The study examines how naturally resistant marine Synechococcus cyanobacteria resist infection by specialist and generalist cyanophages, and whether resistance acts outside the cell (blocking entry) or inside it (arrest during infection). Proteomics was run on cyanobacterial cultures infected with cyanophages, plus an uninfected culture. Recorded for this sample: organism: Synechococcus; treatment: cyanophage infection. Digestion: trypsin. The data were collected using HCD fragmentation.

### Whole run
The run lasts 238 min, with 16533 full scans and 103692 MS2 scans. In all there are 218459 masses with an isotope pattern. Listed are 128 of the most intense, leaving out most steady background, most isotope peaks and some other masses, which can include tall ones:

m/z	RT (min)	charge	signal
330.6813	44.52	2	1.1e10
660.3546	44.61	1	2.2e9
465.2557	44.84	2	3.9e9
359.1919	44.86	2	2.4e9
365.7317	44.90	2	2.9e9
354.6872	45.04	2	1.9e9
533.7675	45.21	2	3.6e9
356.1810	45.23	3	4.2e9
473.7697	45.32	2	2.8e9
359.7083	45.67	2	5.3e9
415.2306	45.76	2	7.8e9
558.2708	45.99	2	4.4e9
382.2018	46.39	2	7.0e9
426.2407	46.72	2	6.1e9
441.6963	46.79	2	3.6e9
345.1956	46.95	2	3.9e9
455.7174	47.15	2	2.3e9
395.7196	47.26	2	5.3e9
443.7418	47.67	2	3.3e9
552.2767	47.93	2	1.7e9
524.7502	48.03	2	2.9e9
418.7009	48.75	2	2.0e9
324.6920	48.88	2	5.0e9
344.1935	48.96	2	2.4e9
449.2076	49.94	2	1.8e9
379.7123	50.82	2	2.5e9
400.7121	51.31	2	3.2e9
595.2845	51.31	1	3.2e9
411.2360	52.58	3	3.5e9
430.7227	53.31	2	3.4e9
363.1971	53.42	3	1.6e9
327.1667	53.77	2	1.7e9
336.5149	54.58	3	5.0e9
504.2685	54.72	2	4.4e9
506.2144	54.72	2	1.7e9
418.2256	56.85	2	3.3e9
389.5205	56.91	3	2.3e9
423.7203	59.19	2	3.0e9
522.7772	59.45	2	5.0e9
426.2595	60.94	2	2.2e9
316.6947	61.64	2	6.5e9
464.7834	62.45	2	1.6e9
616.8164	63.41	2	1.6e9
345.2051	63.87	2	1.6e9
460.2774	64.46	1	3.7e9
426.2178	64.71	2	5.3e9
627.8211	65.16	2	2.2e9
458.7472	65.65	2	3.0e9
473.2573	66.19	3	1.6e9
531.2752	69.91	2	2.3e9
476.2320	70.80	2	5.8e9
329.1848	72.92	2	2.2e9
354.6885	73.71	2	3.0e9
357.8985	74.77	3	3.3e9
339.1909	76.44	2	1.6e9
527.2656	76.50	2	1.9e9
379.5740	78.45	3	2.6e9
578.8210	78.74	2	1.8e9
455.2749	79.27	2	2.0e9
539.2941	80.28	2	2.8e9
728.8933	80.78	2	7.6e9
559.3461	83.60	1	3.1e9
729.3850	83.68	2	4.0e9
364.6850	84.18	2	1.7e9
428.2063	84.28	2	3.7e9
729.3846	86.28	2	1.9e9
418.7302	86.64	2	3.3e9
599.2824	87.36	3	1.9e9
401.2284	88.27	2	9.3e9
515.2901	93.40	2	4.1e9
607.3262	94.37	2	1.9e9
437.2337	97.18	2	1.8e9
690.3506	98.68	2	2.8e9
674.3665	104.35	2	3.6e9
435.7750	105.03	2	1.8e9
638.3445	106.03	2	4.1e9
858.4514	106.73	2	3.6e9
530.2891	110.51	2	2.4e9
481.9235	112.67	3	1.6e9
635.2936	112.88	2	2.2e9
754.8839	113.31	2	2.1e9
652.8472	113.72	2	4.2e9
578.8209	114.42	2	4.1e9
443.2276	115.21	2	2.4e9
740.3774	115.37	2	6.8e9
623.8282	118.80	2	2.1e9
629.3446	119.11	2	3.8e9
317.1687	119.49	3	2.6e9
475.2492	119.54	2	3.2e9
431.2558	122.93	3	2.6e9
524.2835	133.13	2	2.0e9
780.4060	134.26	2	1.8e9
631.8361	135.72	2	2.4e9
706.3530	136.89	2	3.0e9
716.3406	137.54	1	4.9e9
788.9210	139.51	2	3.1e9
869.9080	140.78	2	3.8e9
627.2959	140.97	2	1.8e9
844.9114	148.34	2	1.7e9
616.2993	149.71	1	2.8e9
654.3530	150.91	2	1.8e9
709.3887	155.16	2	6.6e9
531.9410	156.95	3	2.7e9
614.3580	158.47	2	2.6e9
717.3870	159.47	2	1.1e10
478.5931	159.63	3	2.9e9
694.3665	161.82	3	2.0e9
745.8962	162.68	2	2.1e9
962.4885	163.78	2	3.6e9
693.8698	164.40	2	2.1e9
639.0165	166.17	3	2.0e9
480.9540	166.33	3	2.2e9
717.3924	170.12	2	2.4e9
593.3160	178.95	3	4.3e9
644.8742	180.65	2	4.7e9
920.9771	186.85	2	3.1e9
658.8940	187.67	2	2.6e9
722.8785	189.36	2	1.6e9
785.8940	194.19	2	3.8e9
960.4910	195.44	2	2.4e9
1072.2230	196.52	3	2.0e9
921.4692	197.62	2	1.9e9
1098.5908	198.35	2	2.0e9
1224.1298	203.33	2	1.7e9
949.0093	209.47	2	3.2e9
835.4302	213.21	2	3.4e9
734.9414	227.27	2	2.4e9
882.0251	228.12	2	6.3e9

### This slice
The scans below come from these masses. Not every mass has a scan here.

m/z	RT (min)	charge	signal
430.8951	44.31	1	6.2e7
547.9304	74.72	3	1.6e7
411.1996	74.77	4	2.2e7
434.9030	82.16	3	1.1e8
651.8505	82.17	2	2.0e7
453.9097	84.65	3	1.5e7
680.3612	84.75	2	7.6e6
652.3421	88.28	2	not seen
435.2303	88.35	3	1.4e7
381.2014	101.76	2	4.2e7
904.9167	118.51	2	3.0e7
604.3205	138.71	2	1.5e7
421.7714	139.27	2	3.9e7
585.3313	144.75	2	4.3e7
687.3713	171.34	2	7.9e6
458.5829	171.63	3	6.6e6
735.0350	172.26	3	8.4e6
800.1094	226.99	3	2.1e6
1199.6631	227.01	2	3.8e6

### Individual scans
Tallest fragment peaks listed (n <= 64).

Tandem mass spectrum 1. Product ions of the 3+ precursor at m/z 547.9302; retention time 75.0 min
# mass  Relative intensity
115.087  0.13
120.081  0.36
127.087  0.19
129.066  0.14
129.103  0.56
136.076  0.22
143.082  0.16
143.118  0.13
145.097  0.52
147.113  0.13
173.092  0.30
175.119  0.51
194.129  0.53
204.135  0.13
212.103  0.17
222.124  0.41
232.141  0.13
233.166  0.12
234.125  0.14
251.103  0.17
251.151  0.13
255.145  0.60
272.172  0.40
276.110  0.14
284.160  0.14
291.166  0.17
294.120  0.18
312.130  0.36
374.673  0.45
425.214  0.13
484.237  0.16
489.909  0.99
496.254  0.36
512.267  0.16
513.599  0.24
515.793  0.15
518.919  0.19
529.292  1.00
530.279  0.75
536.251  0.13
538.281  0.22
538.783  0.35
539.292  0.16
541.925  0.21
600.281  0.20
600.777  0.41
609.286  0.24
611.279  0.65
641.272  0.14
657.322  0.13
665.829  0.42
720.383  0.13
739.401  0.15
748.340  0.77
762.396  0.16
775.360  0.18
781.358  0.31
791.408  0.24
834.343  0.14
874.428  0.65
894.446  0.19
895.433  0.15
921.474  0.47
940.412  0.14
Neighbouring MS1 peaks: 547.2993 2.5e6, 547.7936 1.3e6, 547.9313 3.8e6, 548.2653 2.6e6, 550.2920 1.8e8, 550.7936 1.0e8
Peptide: SSHLQNNIHDFSSR
Confidence in the match: 0.99
Other candidates: none found
Assigned peaks: Imm-F = 120.081, y1 = 175.119, b3-H2O = 294.120, b3 = 312.130, y6++ = 374.673, b4 = 425.214, y12+++ = 489.909, y4 = 496.254, y13+++ = 518.919, b5-NH3 = 536.251, parent-H2O+++ = 541.925, y10-H2O++ = 600.281, y10-NH3++ = 600.777, y10++ = 609.286, y5 = 611.279, y11-NH3++ = 657.322, y11++ = 665.829, y6 = 748.340, b7 = 781.358, b8 = 894.446

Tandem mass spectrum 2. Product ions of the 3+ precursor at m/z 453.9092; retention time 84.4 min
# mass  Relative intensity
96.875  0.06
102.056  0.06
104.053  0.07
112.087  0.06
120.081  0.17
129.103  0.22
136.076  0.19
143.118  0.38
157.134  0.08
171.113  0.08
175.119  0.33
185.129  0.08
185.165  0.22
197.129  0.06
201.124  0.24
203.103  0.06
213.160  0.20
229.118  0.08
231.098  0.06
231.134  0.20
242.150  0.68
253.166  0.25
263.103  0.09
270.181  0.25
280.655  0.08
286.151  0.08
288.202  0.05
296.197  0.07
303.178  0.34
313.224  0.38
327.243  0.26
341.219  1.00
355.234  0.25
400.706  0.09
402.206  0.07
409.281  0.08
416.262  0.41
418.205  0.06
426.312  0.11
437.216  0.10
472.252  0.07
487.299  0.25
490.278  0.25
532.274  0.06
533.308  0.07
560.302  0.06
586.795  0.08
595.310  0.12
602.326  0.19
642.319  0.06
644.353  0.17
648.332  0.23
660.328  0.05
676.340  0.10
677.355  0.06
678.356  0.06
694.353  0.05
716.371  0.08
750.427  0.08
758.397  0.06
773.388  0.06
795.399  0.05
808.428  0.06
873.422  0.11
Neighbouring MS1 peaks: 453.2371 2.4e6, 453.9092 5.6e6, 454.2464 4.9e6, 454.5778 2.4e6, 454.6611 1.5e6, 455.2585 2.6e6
Peptide: (cam)-LRYPGNDAIQR
Confidence in the match: 0.75
Other candidates: none found
Assigned peaks: Imm-R-NH3 = 112.087, Imm-Y = 136.076, a1 = 143.118, b1 = 171.113, y1 = 175.119, y2-NH3 = 286.151, y2 = 303.178, y3 = 416.262, b7++ = 437.216, y4 = 487.299, b3 = 490.278, y10-NH3++ = 586.795, y10++ = 595.310, y5 = 602.326, b5 = 644.353, y6 = 716.371, b6 = 758.397, y7 = 773.388, b7 = 873.422

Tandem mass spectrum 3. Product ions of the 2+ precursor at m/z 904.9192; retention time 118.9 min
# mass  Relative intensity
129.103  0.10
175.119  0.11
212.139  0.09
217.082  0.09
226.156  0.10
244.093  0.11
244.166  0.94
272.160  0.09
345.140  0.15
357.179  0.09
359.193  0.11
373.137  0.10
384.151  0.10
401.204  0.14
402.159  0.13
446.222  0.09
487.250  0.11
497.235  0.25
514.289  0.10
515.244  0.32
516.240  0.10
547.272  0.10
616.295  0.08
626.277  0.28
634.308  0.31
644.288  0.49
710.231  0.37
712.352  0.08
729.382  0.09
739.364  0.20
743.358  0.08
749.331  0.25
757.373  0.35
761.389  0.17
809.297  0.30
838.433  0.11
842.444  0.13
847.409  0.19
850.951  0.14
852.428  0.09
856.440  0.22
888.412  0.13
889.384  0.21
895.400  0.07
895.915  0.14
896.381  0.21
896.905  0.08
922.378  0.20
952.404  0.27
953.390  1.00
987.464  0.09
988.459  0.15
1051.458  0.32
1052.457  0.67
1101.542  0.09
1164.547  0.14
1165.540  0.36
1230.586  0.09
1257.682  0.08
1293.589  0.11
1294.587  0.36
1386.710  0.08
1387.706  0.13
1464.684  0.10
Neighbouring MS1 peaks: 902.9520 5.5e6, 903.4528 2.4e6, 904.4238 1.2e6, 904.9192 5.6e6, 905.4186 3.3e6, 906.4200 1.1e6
Peptide: no peptide assigned

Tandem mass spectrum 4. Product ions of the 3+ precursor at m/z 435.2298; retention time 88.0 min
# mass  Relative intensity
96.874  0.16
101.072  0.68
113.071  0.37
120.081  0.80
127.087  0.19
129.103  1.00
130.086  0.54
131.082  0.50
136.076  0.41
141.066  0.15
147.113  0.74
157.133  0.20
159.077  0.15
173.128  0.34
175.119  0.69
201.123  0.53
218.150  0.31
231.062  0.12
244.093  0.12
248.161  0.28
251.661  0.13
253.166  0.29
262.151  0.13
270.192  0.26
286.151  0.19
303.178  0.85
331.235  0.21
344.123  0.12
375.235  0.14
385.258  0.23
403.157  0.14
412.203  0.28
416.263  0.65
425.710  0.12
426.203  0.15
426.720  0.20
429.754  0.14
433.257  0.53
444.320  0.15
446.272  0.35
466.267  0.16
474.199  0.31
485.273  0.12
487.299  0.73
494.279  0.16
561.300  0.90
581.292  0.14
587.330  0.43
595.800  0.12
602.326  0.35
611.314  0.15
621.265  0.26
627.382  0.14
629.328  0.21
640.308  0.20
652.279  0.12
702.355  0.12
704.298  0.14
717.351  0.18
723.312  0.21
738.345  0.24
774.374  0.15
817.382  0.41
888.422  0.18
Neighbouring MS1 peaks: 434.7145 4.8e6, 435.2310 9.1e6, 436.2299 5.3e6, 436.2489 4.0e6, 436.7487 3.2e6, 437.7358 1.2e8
Peptide: LRYPGN(deam)DAIQR
Confidence in the match: 0.99
Other candidates: none found
Assigned peaks: Imm-Q = 101.072, b2-NH3++ = 127.087, Imm-Y = 136.076, y1 = 175.119, b2-NH3 = 253.166, b2 = 270.192, y2-NH3 = 286.151, y2 = 303.178, y3 = 416.263, b3 = 433.257, y4 = 487.299, b5 = 587.330, y10++ = 595.800, y5 = 602.326, b6 = 702.355, y6 = 717.351, y7 = 774.374, b7 = 817.382, b8 = 888.422

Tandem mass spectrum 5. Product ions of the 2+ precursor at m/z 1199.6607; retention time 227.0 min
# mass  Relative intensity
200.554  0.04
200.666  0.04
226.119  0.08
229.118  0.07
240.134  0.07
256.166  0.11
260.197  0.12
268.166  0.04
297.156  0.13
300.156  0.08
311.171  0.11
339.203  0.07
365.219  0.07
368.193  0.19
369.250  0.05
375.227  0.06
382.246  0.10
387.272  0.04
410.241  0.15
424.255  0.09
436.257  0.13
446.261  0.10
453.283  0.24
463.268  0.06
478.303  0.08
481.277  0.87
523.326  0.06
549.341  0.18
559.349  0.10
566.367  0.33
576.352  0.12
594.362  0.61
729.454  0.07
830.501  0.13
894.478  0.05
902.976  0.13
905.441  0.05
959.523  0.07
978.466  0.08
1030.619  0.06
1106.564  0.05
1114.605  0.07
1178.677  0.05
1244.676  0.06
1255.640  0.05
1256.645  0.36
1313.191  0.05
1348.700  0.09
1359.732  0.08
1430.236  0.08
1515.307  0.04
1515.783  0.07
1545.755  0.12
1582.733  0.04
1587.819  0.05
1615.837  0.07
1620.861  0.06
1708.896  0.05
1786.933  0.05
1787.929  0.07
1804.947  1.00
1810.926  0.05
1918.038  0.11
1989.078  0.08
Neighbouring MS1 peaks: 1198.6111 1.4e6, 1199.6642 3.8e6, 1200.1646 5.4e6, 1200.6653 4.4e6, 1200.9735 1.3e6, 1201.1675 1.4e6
Peptide: IGPAAALPSGGFSNQSITGLLADLK
Confidence in the match: 0.99
Other candidates: none found
Assigned peaks: int(GPA) = 226.119, int(DL) = 229.118, int(PAA) = 240.134, y2 = 260.197, b3 = 268.166, int(GPAA) = 297.156, int(LAD) = 300.156, int(PAAA) = 311.171, b4 = 339.203, y3 = 375.227, a5 = 382.246, b5 = 410.241, int(PAAAL) = 424.255, y4 = 446.261, a6 = 453.283, b6-H2O = 463.268, b6 = 481.277, y5 = 559.349, a7 = 566.367, b7-H2O = 576.352, b7 = 594.362, y7 = 729.454, y8 = 830.501, y18++ = 902.976, y19++ = 959.523, y10 = 1030.619, y23++ = 1114.605, y16 = 1620.861, y18-H2O = 1786.933, y18-NH3 = 1787.929, y18 = 1804.947, y19 = 1918.038, y20 = 1989.078
Apparently also in the isolation window: VGVIGGSGLYAIPGLDQAEELSLDTPFGRPSDVLR [z=3] - b3 = 256.166, b4 = 369.250, y3 = 387.272, y11 = 1244.676

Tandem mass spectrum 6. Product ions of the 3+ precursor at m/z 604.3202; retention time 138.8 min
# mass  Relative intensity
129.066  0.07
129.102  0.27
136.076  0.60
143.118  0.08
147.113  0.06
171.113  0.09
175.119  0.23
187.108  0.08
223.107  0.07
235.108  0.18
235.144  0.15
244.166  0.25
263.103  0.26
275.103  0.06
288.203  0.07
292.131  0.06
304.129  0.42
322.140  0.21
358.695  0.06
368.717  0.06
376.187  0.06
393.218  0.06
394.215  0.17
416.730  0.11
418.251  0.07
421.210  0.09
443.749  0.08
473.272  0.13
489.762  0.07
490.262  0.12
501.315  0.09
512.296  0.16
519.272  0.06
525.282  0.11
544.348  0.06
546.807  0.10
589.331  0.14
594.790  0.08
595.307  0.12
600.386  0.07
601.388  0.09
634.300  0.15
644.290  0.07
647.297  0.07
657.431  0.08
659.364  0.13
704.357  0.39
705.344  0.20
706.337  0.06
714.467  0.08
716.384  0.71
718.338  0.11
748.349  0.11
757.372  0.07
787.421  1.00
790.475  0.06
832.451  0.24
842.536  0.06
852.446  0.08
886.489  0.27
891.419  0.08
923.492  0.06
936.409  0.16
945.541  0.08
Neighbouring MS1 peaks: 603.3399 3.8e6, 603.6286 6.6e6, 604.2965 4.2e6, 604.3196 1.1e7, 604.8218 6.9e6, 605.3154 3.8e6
Peptide: none found

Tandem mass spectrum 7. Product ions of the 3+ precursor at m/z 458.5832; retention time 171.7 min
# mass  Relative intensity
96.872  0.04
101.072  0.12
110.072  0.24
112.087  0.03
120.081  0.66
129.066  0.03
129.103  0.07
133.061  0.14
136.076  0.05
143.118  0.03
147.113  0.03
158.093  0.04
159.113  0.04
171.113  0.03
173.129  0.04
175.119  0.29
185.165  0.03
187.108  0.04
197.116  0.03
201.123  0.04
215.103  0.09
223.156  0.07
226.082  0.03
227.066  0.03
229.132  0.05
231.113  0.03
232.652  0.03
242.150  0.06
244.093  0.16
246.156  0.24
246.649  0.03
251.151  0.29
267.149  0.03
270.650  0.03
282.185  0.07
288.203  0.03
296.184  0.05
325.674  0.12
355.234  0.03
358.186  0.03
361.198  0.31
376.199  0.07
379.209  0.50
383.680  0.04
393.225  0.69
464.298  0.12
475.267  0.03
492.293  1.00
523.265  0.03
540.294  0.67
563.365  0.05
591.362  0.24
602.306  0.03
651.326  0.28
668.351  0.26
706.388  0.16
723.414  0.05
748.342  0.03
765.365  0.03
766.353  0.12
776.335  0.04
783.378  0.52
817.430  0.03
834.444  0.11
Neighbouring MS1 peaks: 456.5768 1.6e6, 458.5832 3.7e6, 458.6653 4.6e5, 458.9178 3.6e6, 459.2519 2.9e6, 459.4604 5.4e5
Peptide: HLQLVDQFFAR
Confidence in the match: 0.99
Other candidates: none found
Assigned peaks: Imm-Q = 101.072, Imm-H = 110.072, Imm-R-NH3 = 112.087, Imm-F = 120.081, y1-NH3 = 158.093, y1 = 175.119, int(VD-CO) = 187.108, y3++ = 197.116, int(VD) = 215.103, a2 = 223.156, y2-NH3 = 229.132, int(LQ) = 242.150, int(DQ) = 244.093, y2 = 246.156, b4++ = 246.649, b2 = 251.151, y4++ = 270.650, b5++ = 296.184, int(LQL) = 355.234, b3-H2O = 361.198, y3-NH3 = 376.199, b3 = 379.209, y6-NH3++ = 383.680, y3 = 393.225, a4 = 464.298, b4-NH3 = 475.267, b4 = 492.293, y4-NH3 = 523.265, y4 = 540.294, a5 = 563.365, b5 = 591.362, y5-NH3 = 651.326, y5 = 668.351, b6 = 706.388, y6-H2O = 765.365, y6-NH3 = 766.353, y6 = 783.378, b7 = 834.444

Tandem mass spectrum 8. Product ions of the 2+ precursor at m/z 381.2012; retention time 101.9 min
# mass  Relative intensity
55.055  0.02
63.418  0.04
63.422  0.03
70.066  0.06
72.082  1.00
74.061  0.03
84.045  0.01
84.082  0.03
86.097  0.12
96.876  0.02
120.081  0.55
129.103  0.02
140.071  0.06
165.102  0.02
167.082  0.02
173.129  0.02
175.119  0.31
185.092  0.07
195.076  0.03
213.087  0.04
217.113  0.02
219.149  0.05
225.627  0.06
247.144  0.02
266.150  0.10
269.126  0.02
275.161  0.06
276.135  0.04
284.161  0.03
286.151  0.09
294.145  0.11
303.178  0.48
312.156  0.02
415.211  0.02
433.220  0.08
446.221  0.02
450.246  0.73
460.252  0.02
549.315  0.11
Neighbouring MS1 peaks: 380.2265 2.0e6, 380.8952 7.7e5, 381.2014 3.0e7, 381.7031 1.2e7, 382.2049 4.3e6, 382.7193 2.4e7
Peptide: none found

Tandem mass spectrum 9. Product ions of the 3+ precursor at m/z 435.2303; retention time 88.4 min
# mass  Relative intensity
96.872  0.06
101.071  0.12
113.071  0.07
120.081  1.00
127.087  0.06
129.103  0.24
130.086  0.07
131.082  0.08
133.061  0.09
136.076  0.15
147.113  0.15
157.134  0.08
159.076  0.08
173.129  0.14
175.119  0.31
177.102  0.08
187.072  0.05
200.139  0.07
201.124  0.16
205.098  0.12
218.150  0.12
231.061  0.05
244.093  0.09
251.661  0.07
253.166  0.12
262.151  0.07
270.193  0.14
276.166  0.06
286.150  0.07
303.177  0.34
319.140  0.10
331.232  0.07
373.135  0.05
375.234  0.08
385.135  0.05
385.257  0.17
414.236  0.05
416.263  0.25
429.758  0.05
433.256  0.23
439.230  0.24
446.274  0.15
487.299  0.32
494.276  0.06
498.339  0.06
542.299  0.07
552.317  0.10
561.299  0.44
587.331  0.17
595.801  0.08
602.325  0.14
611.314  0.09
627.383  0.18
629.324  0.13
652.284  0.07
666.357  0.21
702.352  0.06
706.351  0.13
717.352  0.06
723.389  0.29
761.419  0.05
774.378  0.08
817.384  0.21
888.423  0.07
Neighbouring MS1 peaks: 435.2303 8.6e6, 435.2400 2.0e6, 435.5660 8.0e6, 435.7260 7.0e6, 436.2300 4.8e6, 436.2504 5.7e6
Same precursor as scan 4 and at about the same time. Recurring here: scan 4's y1, y2, y3, y4, y5, y6, y7 and y10++.
Peptide: LRYPGN(deam)DAIQR
Confidence in the match: 0.99
Other candidates: none found
Assigned peaks: Imm-Q = 101.071, b2-NH3++ = 127.087, Imm-Y = 136.076, y1 = 175.119, b2-NH3 = 253.166, b2 = 270.193, y2-NH3 = 286.150, y2 = 303.177, int(PGN(deam)D) = 385.135, y3 = 416.263, b3 = 433.256, y4 = 487.299, b5 = 587.331, y10++ = 595.801, y5 = 602.325, b6 = 702.352, y6 = 717.352, y7 = 774.378, b7 = 817.384, b8 = 888.423

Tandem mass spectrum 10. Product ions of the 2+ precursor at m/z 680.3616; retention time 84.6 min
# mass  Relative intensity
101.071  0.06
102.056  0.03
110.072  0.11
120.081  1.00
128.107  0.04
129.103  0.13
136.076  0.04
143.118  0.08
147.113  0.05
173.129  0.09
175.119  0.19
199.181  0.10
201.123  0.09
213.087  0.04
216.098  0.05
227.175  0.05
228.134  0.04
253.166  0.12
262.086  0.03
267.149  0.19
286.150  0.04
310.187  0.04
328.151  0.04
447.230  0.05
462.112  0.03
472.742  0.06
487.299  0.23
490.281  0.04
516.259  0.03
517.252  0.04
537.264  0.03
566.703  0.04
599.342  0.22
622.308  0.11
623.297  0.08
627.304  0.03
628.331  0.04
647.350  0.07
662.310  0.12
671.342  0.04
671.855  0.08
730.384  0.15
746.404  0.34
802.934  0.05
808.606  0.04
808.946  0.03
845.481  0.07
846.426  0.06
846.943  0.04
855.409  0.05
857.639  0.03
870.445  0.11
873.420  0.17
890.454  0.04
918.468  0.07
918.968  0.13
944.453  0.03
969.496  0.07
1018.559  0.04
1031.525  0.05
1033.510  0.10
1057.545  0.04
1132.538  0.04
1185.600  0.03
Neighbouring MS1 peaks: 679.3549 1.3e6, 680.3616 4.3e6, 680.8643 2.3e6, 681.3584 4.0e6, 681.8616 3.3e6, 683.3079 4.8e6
Relative to scan 9, the neutral mass is about 56.04 Da heavier. Shared peaks include scan 9's y1 and y4. Shifted by that mass: scan 9's b7 to 873.420, b8 to 944.453.
Peptide: (cam)-LRYPGNDAIQR
Confidence in the match: 0.60
Other candidates: none found
Assigned peaks: Imm-Q = 101.071, Imm-Y = 136.076, a1 = 143.118, y1 = 175.119, y2-NH3 = 286.150, b2-NH3 = 310.187, y4 = 487.299, b3 = 490.281, y9++ = 517.252, parent-NH3++ = 671.855, b7-H2O = 855.409, y8 = 870.445, b7 = 873.420, b8 = 944.453, y9 = 1033.510, b9 = 1057.545, b10 = 1185.600

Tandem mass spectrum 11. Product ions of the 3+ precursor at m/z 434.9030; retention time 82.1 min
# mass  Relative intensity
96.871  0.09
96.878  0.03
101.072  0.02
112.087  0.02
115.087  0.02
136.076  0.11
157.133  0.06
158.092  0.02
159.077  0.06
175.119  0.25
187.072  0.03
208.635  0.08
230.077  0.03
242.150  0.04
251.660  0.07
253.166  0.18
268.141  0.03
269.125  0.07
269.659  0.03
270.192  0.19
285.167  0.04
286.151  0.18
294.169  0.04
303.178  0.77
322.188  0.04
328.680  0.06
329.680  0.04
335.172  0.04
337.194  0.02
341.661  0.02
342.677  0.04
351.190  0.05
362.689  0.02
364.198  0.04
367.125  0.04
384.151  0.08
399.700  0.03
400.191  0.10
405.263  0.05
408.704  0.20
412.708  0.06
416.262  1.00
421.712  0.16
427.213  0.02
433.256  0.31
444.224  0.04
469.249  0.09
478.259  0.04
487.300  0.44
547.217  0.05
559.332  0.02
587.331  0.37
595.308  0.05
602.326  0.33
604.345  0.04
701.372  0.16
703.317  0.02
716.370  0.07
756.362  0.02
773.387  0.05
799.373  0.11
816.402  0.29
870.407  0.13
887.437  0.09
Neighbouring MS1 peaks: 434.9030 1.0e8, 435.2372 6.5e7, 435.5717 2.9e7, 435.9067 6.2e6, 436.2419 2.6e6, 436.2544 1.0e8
Relative to scan 4, the neutral mass is about 0.98 Da lighter. Recurring here: that scan's b2, b3, b5, y1, y2, y3, y4 and y5. Shifted by that mass: scan 4's b6 to 701.372, b7 to 816.402, b8 to 887.437, y6 to 716.370, y7 to 773.387.
Peptide: LRYPGNDAIQR
Confidence in the match: 0.99
Other candidates: none found
Assigned peaks: Imm-Q = 101.072, Imm-R-NH3 = 112.087, Imm-Y = 136.076, y1-NH3 = 158.092, int(DA-CO) = 159.077, y1 = 175.119, int(DA) = 187.072, y3++ = 208.635, int(ND) = 230.077, int(IQ) = 242.150, b2-NH3 = 253.166, int(PGN) = 269.125, b2 = 270.192, b5-H2O++ = 285.167, y2-NH3 = 286.151, b5++ = 294.169, y2 = 303.178, b6-NH3++ = 342.677, b6++ = 351.190, int(PGND) = 384.151, b7-H2O++ = 399.700, b7-NH3++ = 400.191, a3 = 405.263, b7++ = 408.704, y3 = 416.262, y8-NH3++ = 427.213, b3 = 433.256, b8++ = 444.224, y4 = 487.300, a5 = 559.332, b5 = 587.331, y10++ = 595.308, y5 = 602.326, b6 = 701.372, y6 = 716.370, y7-NH3 = 756.362, y7 = 773.387, b7-NH3 = 799.373, b7 = 816.402, b8-NH3 = 870.407, b8 = 887.437

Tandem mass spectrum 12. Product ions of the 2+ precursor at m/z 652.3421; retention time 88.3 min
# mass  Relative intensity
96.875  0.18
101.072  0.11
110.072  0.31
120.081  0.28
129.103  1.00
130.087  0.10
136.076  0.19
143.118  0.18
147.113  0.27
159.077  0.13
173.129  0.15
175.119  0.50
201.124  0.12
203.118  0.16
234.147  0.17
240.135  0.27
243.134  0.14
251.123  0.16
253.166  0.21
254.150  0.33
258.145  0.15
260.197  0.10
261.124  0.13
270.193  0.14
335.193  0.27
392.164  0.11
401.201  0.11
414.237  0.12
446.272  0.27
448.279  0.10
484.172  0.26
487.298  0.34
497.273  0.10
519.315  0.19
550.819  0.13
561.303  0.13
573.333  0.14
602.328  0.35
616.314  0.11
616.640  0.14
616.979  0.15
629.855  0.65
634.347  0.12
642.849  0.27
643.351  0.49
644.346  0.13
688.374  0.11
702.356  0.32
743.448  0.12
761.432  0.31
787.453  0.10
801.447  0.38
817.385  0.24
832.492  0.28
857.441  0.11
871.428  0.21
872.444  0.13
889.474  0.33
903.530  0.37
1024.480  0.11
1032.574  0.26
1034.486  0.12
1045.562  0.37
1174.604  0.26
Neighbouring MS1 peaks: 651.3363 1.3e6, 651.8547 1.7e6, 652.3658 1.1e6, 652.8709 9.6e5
The same neutral mass as scan 9, in a different charge state and at about the same time. The peaks in common include that scan's b2, b6, b7, y1, y4 and y5.
Peptide: LRYPGN(deam)DAIQR
Confidence in the match: 0.99
Other candidates: none found
Assigned peaks: Imm-Q = 101.072, Imm-Y = 136.076, y1 = 175.119, b2-NH3 = 253.166, b2 = 270.193, y4 = 487.298, y5 = 602.328, b6 = 702.356, b7 = 817.385, y8 = 871.428, y9 = 1034.486

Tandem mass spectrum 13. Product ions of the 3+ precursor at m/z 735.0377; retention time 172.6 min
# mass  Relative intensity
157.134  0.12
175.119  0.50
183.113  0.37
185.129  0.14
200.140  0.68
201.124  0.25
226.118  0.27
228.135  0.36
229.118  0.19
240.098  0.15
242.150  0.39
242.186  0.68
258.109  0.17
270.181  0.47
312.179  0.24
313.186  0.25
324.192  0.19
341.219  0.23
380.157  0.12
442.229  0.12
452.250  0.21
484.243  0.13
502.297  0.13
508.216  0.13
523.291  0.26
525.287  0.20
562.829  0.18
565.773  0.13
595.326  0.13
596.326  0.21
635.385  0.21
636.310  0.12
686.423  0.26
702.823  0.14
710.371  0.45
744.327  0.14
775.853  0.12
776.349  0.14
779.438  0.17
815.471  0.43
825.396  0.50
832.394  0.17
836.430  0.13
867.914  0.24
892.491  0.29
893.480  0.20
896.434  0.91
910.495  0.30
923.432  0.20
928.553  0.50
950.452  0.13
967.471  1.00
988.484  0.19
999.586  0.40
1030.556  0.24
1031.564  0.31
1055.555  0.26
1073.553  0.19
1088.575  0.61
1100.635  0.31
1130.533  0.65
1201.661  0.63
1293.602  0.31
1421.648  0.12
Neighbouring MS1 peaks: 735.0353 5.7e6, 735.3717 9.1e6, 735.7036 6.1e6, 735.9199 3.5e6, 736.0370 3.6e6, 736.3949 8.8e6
Peptide: QVLQALEQYYAADNANVHR
Confidence in the match: 0.99
Other candidates: none found
Assigned peaks: int(AL-CO) = 157.134, y1 = 175.119, int(AL) = 185.129, a2 = 200.140, b2 = 228.135, int(EQ-H2O) = 240.098, int(LQ) = 242.150, int(EQ) = 258.109, y2 = 312.179, int(LQA) = 313.186, b3-NH3 = 324.192, b3 = 341.219, int(QALE) = 442.229, b4-NH3 = 452.250, y9++ = 484.243, b5-NH3 = 523.291, y4 = 525.287, y10++ = 565.773, y5 = 596.326, b6-H2O = 635.385, y12-NH3++ = 702.823, y6 = 710.371, y13++ = 775.853, y13++ iso1 = 776.349, y7 = 825.396, y14++ = 832.394, y15++ = 867.914, b8-H2O = 892.491, b8-NH3 = 893.480, y8 = 896.434, b8 = 910.495, y16-NH3++ = 923.432, y9-NH3 = 950.452, y9 = 967.471, y17++ = 988.484, b9-H2O = 1055.555, b9 = 1073.553, y10 = 1130.533, y11 = 1293.602, y12 = 1421.648

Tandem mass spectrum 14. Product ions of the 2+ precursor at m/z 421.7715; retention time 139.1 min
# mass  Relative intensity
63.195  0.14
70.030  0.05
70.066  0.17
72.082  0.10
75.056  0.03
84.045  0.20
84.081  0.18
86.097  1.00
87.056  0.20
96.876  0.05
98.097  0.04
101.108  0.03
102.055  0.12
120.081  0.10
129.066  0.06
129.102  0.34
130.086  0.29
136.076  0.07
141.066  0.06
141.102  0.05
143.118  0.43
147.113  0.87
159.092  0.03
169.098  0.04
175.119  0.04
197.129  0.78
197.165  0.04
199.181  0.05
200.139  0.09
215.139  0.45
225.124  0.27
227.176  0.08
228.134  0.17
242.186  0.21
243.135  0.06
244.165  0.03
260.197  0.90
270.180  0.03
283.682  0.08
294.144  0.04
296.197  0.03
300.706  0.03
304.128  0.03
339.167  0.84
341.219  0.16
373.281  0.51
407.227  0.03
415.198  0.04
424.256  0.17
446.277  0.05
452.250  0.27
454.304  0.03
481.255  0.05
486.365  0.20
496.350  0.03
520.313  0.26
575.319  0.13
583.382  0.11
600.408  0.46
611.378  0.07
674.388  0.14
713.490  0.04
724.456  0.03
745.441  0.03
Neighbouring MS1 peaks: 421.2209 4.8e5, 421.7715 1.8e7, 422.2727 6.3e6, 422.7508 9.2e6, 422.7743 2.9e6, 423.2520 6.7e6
Peptide: ELNLILK
Confidence in the match: 0.98
Other candidates: none found
Assigned peaks: Imm-E-H2O = 84.045, Imm-K-NH3 = 84.081, Imm-L/I = 86.097, Imm-N = 87.056, Imm-K = 101.108, a1 = 102.055, y1-H2O = 129.102, y1-NH3 = 130.086, y1 = 147.113, int(LI-CO) = 199.181, int(LN-CO) = 200.139, a2 = 215.139, b2-H2O = 225.124, int(LI) = 227.176, int(LN) = 228.134, y2-H2O = 242.186, b2 = 243.135, y2 = 260.197, y5++ = 300.706, b3-H2O = 339.167, int(LNL) = 341.219, y3 = 373.281, b4-H2O = 452.250, int(LNLI) = 454.304, y4 = 486.365, y5-NH3 = 583.382, y5 = 600.408, y6 = 713.490

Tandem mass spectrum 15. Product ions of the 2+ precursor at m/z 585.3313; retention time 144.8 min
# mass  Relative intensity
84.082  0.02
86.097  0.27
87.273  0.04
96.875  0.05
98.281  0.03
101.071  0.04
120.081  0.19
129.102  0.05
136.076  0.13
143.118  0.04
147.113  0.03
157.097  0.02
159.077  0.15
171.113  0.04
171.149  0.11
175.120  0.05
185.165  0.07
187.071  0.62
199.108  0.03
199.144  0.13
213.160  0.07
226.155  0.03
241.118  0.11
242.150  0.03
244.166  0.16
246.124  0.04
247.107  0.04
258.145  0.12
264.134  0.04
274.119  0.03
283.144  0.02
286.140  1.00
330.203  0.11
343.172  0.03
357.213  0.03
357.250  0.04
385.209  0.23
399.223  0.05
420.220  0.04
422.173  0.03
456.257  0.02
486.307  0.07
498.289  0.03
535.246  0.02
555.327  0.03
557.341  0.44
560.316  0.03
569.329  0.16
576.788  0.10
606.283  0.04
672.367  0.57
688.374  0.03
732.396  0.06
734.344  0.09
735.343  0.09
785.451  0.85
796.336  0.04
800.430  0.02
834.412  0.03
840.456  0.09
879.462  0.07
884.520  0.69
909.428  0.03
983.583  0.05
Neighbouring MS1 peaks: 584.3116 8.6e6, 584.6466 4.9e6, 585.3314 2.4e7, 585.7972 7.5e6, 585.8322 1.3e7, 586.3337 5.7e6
Peptide: DAVVLDARPTL
Confidence in the match: 0.99
Other candidates: none found
Assigned peaks: Imm-L/I = 86.097, int(AV-CO) = 143.118, a2 = 159.077, int(AV) = 171.113, int(VV-CO) = 171.149, int(VL-CO) = 185.165, b2 = 187.071, int(PT) = 199.108, int(VV) = 199.144, int(VL) = 213.160, a3 = 258.145, b3 = 286.140, y3 = 330.203, int(DAR) = 343.172, a4 = 357.213, b4 = 385.209, int(VLDA) = 399.223, int(LDAR) = 456.257, y4 = 486.307, b5 = 498.289, y5 = 557.341, y6 = 672.367, y7 = 785.451, b8 = 840.456, y8 = 884.520, y9 = 983.583
Apparently also in the isolation window: QYFYPDLPK [z=2] - y1 = 147.113, y2 = 244.166, y3 = 357.250, y5 = 569.329, y6 = 732.396, y7 = 879.462

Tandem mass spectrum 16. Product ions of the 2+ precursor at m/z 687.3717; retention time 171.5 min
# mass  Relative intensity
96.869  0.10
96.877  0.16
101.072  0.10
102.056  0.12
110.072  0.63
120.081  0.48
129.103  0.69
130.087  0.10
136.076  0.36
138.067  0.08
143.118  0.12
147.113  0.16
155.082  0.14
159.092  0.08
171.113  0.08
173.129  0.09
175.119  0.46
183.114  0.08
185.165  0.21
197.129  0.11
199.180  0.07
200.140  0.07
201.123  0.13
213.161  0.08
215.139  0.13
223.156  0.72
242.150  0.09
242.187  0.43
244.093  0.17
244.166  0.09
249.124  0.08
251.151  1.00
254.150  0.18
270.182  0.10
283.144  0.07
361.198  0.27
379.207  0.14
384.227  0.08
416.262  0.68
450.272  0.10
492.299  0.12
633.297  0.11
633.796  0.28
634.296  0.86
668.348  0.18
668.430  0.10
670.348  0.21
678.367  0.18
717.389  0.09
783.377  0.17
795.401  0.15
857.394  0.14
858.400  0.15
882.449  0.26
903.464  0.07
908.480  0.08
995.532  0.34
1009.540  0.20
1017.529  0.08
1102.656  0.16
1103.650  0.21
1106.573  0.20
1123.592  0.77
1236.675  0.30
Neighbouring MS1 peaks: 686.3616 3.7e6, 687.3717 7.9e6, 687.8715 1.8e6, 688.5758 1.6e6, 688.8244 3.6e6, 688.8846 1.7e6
Same neutral mass as scan 7, in a different charge state and at about the same time. Recurring here: scan 7's b2, b3, b4, y1, y5 and y6.
Peptide: HLQLVDQFFAR
Confidence in the match: 0.99
Other candidates: none found
Assigned peaks: Imm-Q = 101.072, Imm-H = 110.072, Imm-F = 120.081, y1 = 175.119, int(LV-CO) = 185.165, int(LV) = 213.161, a2 = 223.156, int(LQ) = 242.150, int(DQ) = 244.093, b2 = 251.151, b3-H2O = 361.198, b3 = 379.207, b4 = 492.299, y5 = 668.348, parent-H2O++ = 678.367, y6 = 783.377, y7 = 882.449, y8 = 995.532, y9-NH3 = 1106.573, y9 = 1123.592, y10 = 1236.675

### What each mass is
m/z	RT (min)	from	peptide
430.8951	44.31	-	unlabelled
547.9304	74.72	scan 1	SSHLQNNIHDFSSR
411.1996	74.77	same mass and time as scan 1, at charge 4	SSHLQNNIHDFSSR
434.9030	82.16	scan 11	LRYPGNDAIQR
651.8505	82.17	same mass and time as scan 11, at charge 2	LRYPGNDAIQR
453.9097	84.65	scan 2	(cam)-LRYPGNDAIQR (uncertain)
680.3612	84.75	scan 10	(cam)-LRYPGNDAIQR (uncertain)
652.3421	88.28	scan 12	LRYPGN(deam)DAIQR
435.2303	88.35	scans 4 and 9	LRYPGN(deam)DAIQR
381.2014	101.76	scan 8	unlabelled
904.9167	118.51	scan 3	unlabelled
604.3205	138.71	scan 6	unlabelled
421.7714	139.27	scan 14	ELNLILK
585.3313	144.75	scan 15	DAVVLDARPTL
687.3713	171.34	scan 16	HLQLVDQFFAR
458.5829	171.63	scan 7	HLQLVDQFFAR
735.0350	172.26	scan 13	QVLQALEQYYAADNANVHR
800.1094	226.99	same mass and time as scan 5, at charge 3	IGPAAALPSGGFSNQSITGLLADLK
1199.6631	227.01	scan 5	IGPAAALPSGGFSNQSITGLLADLK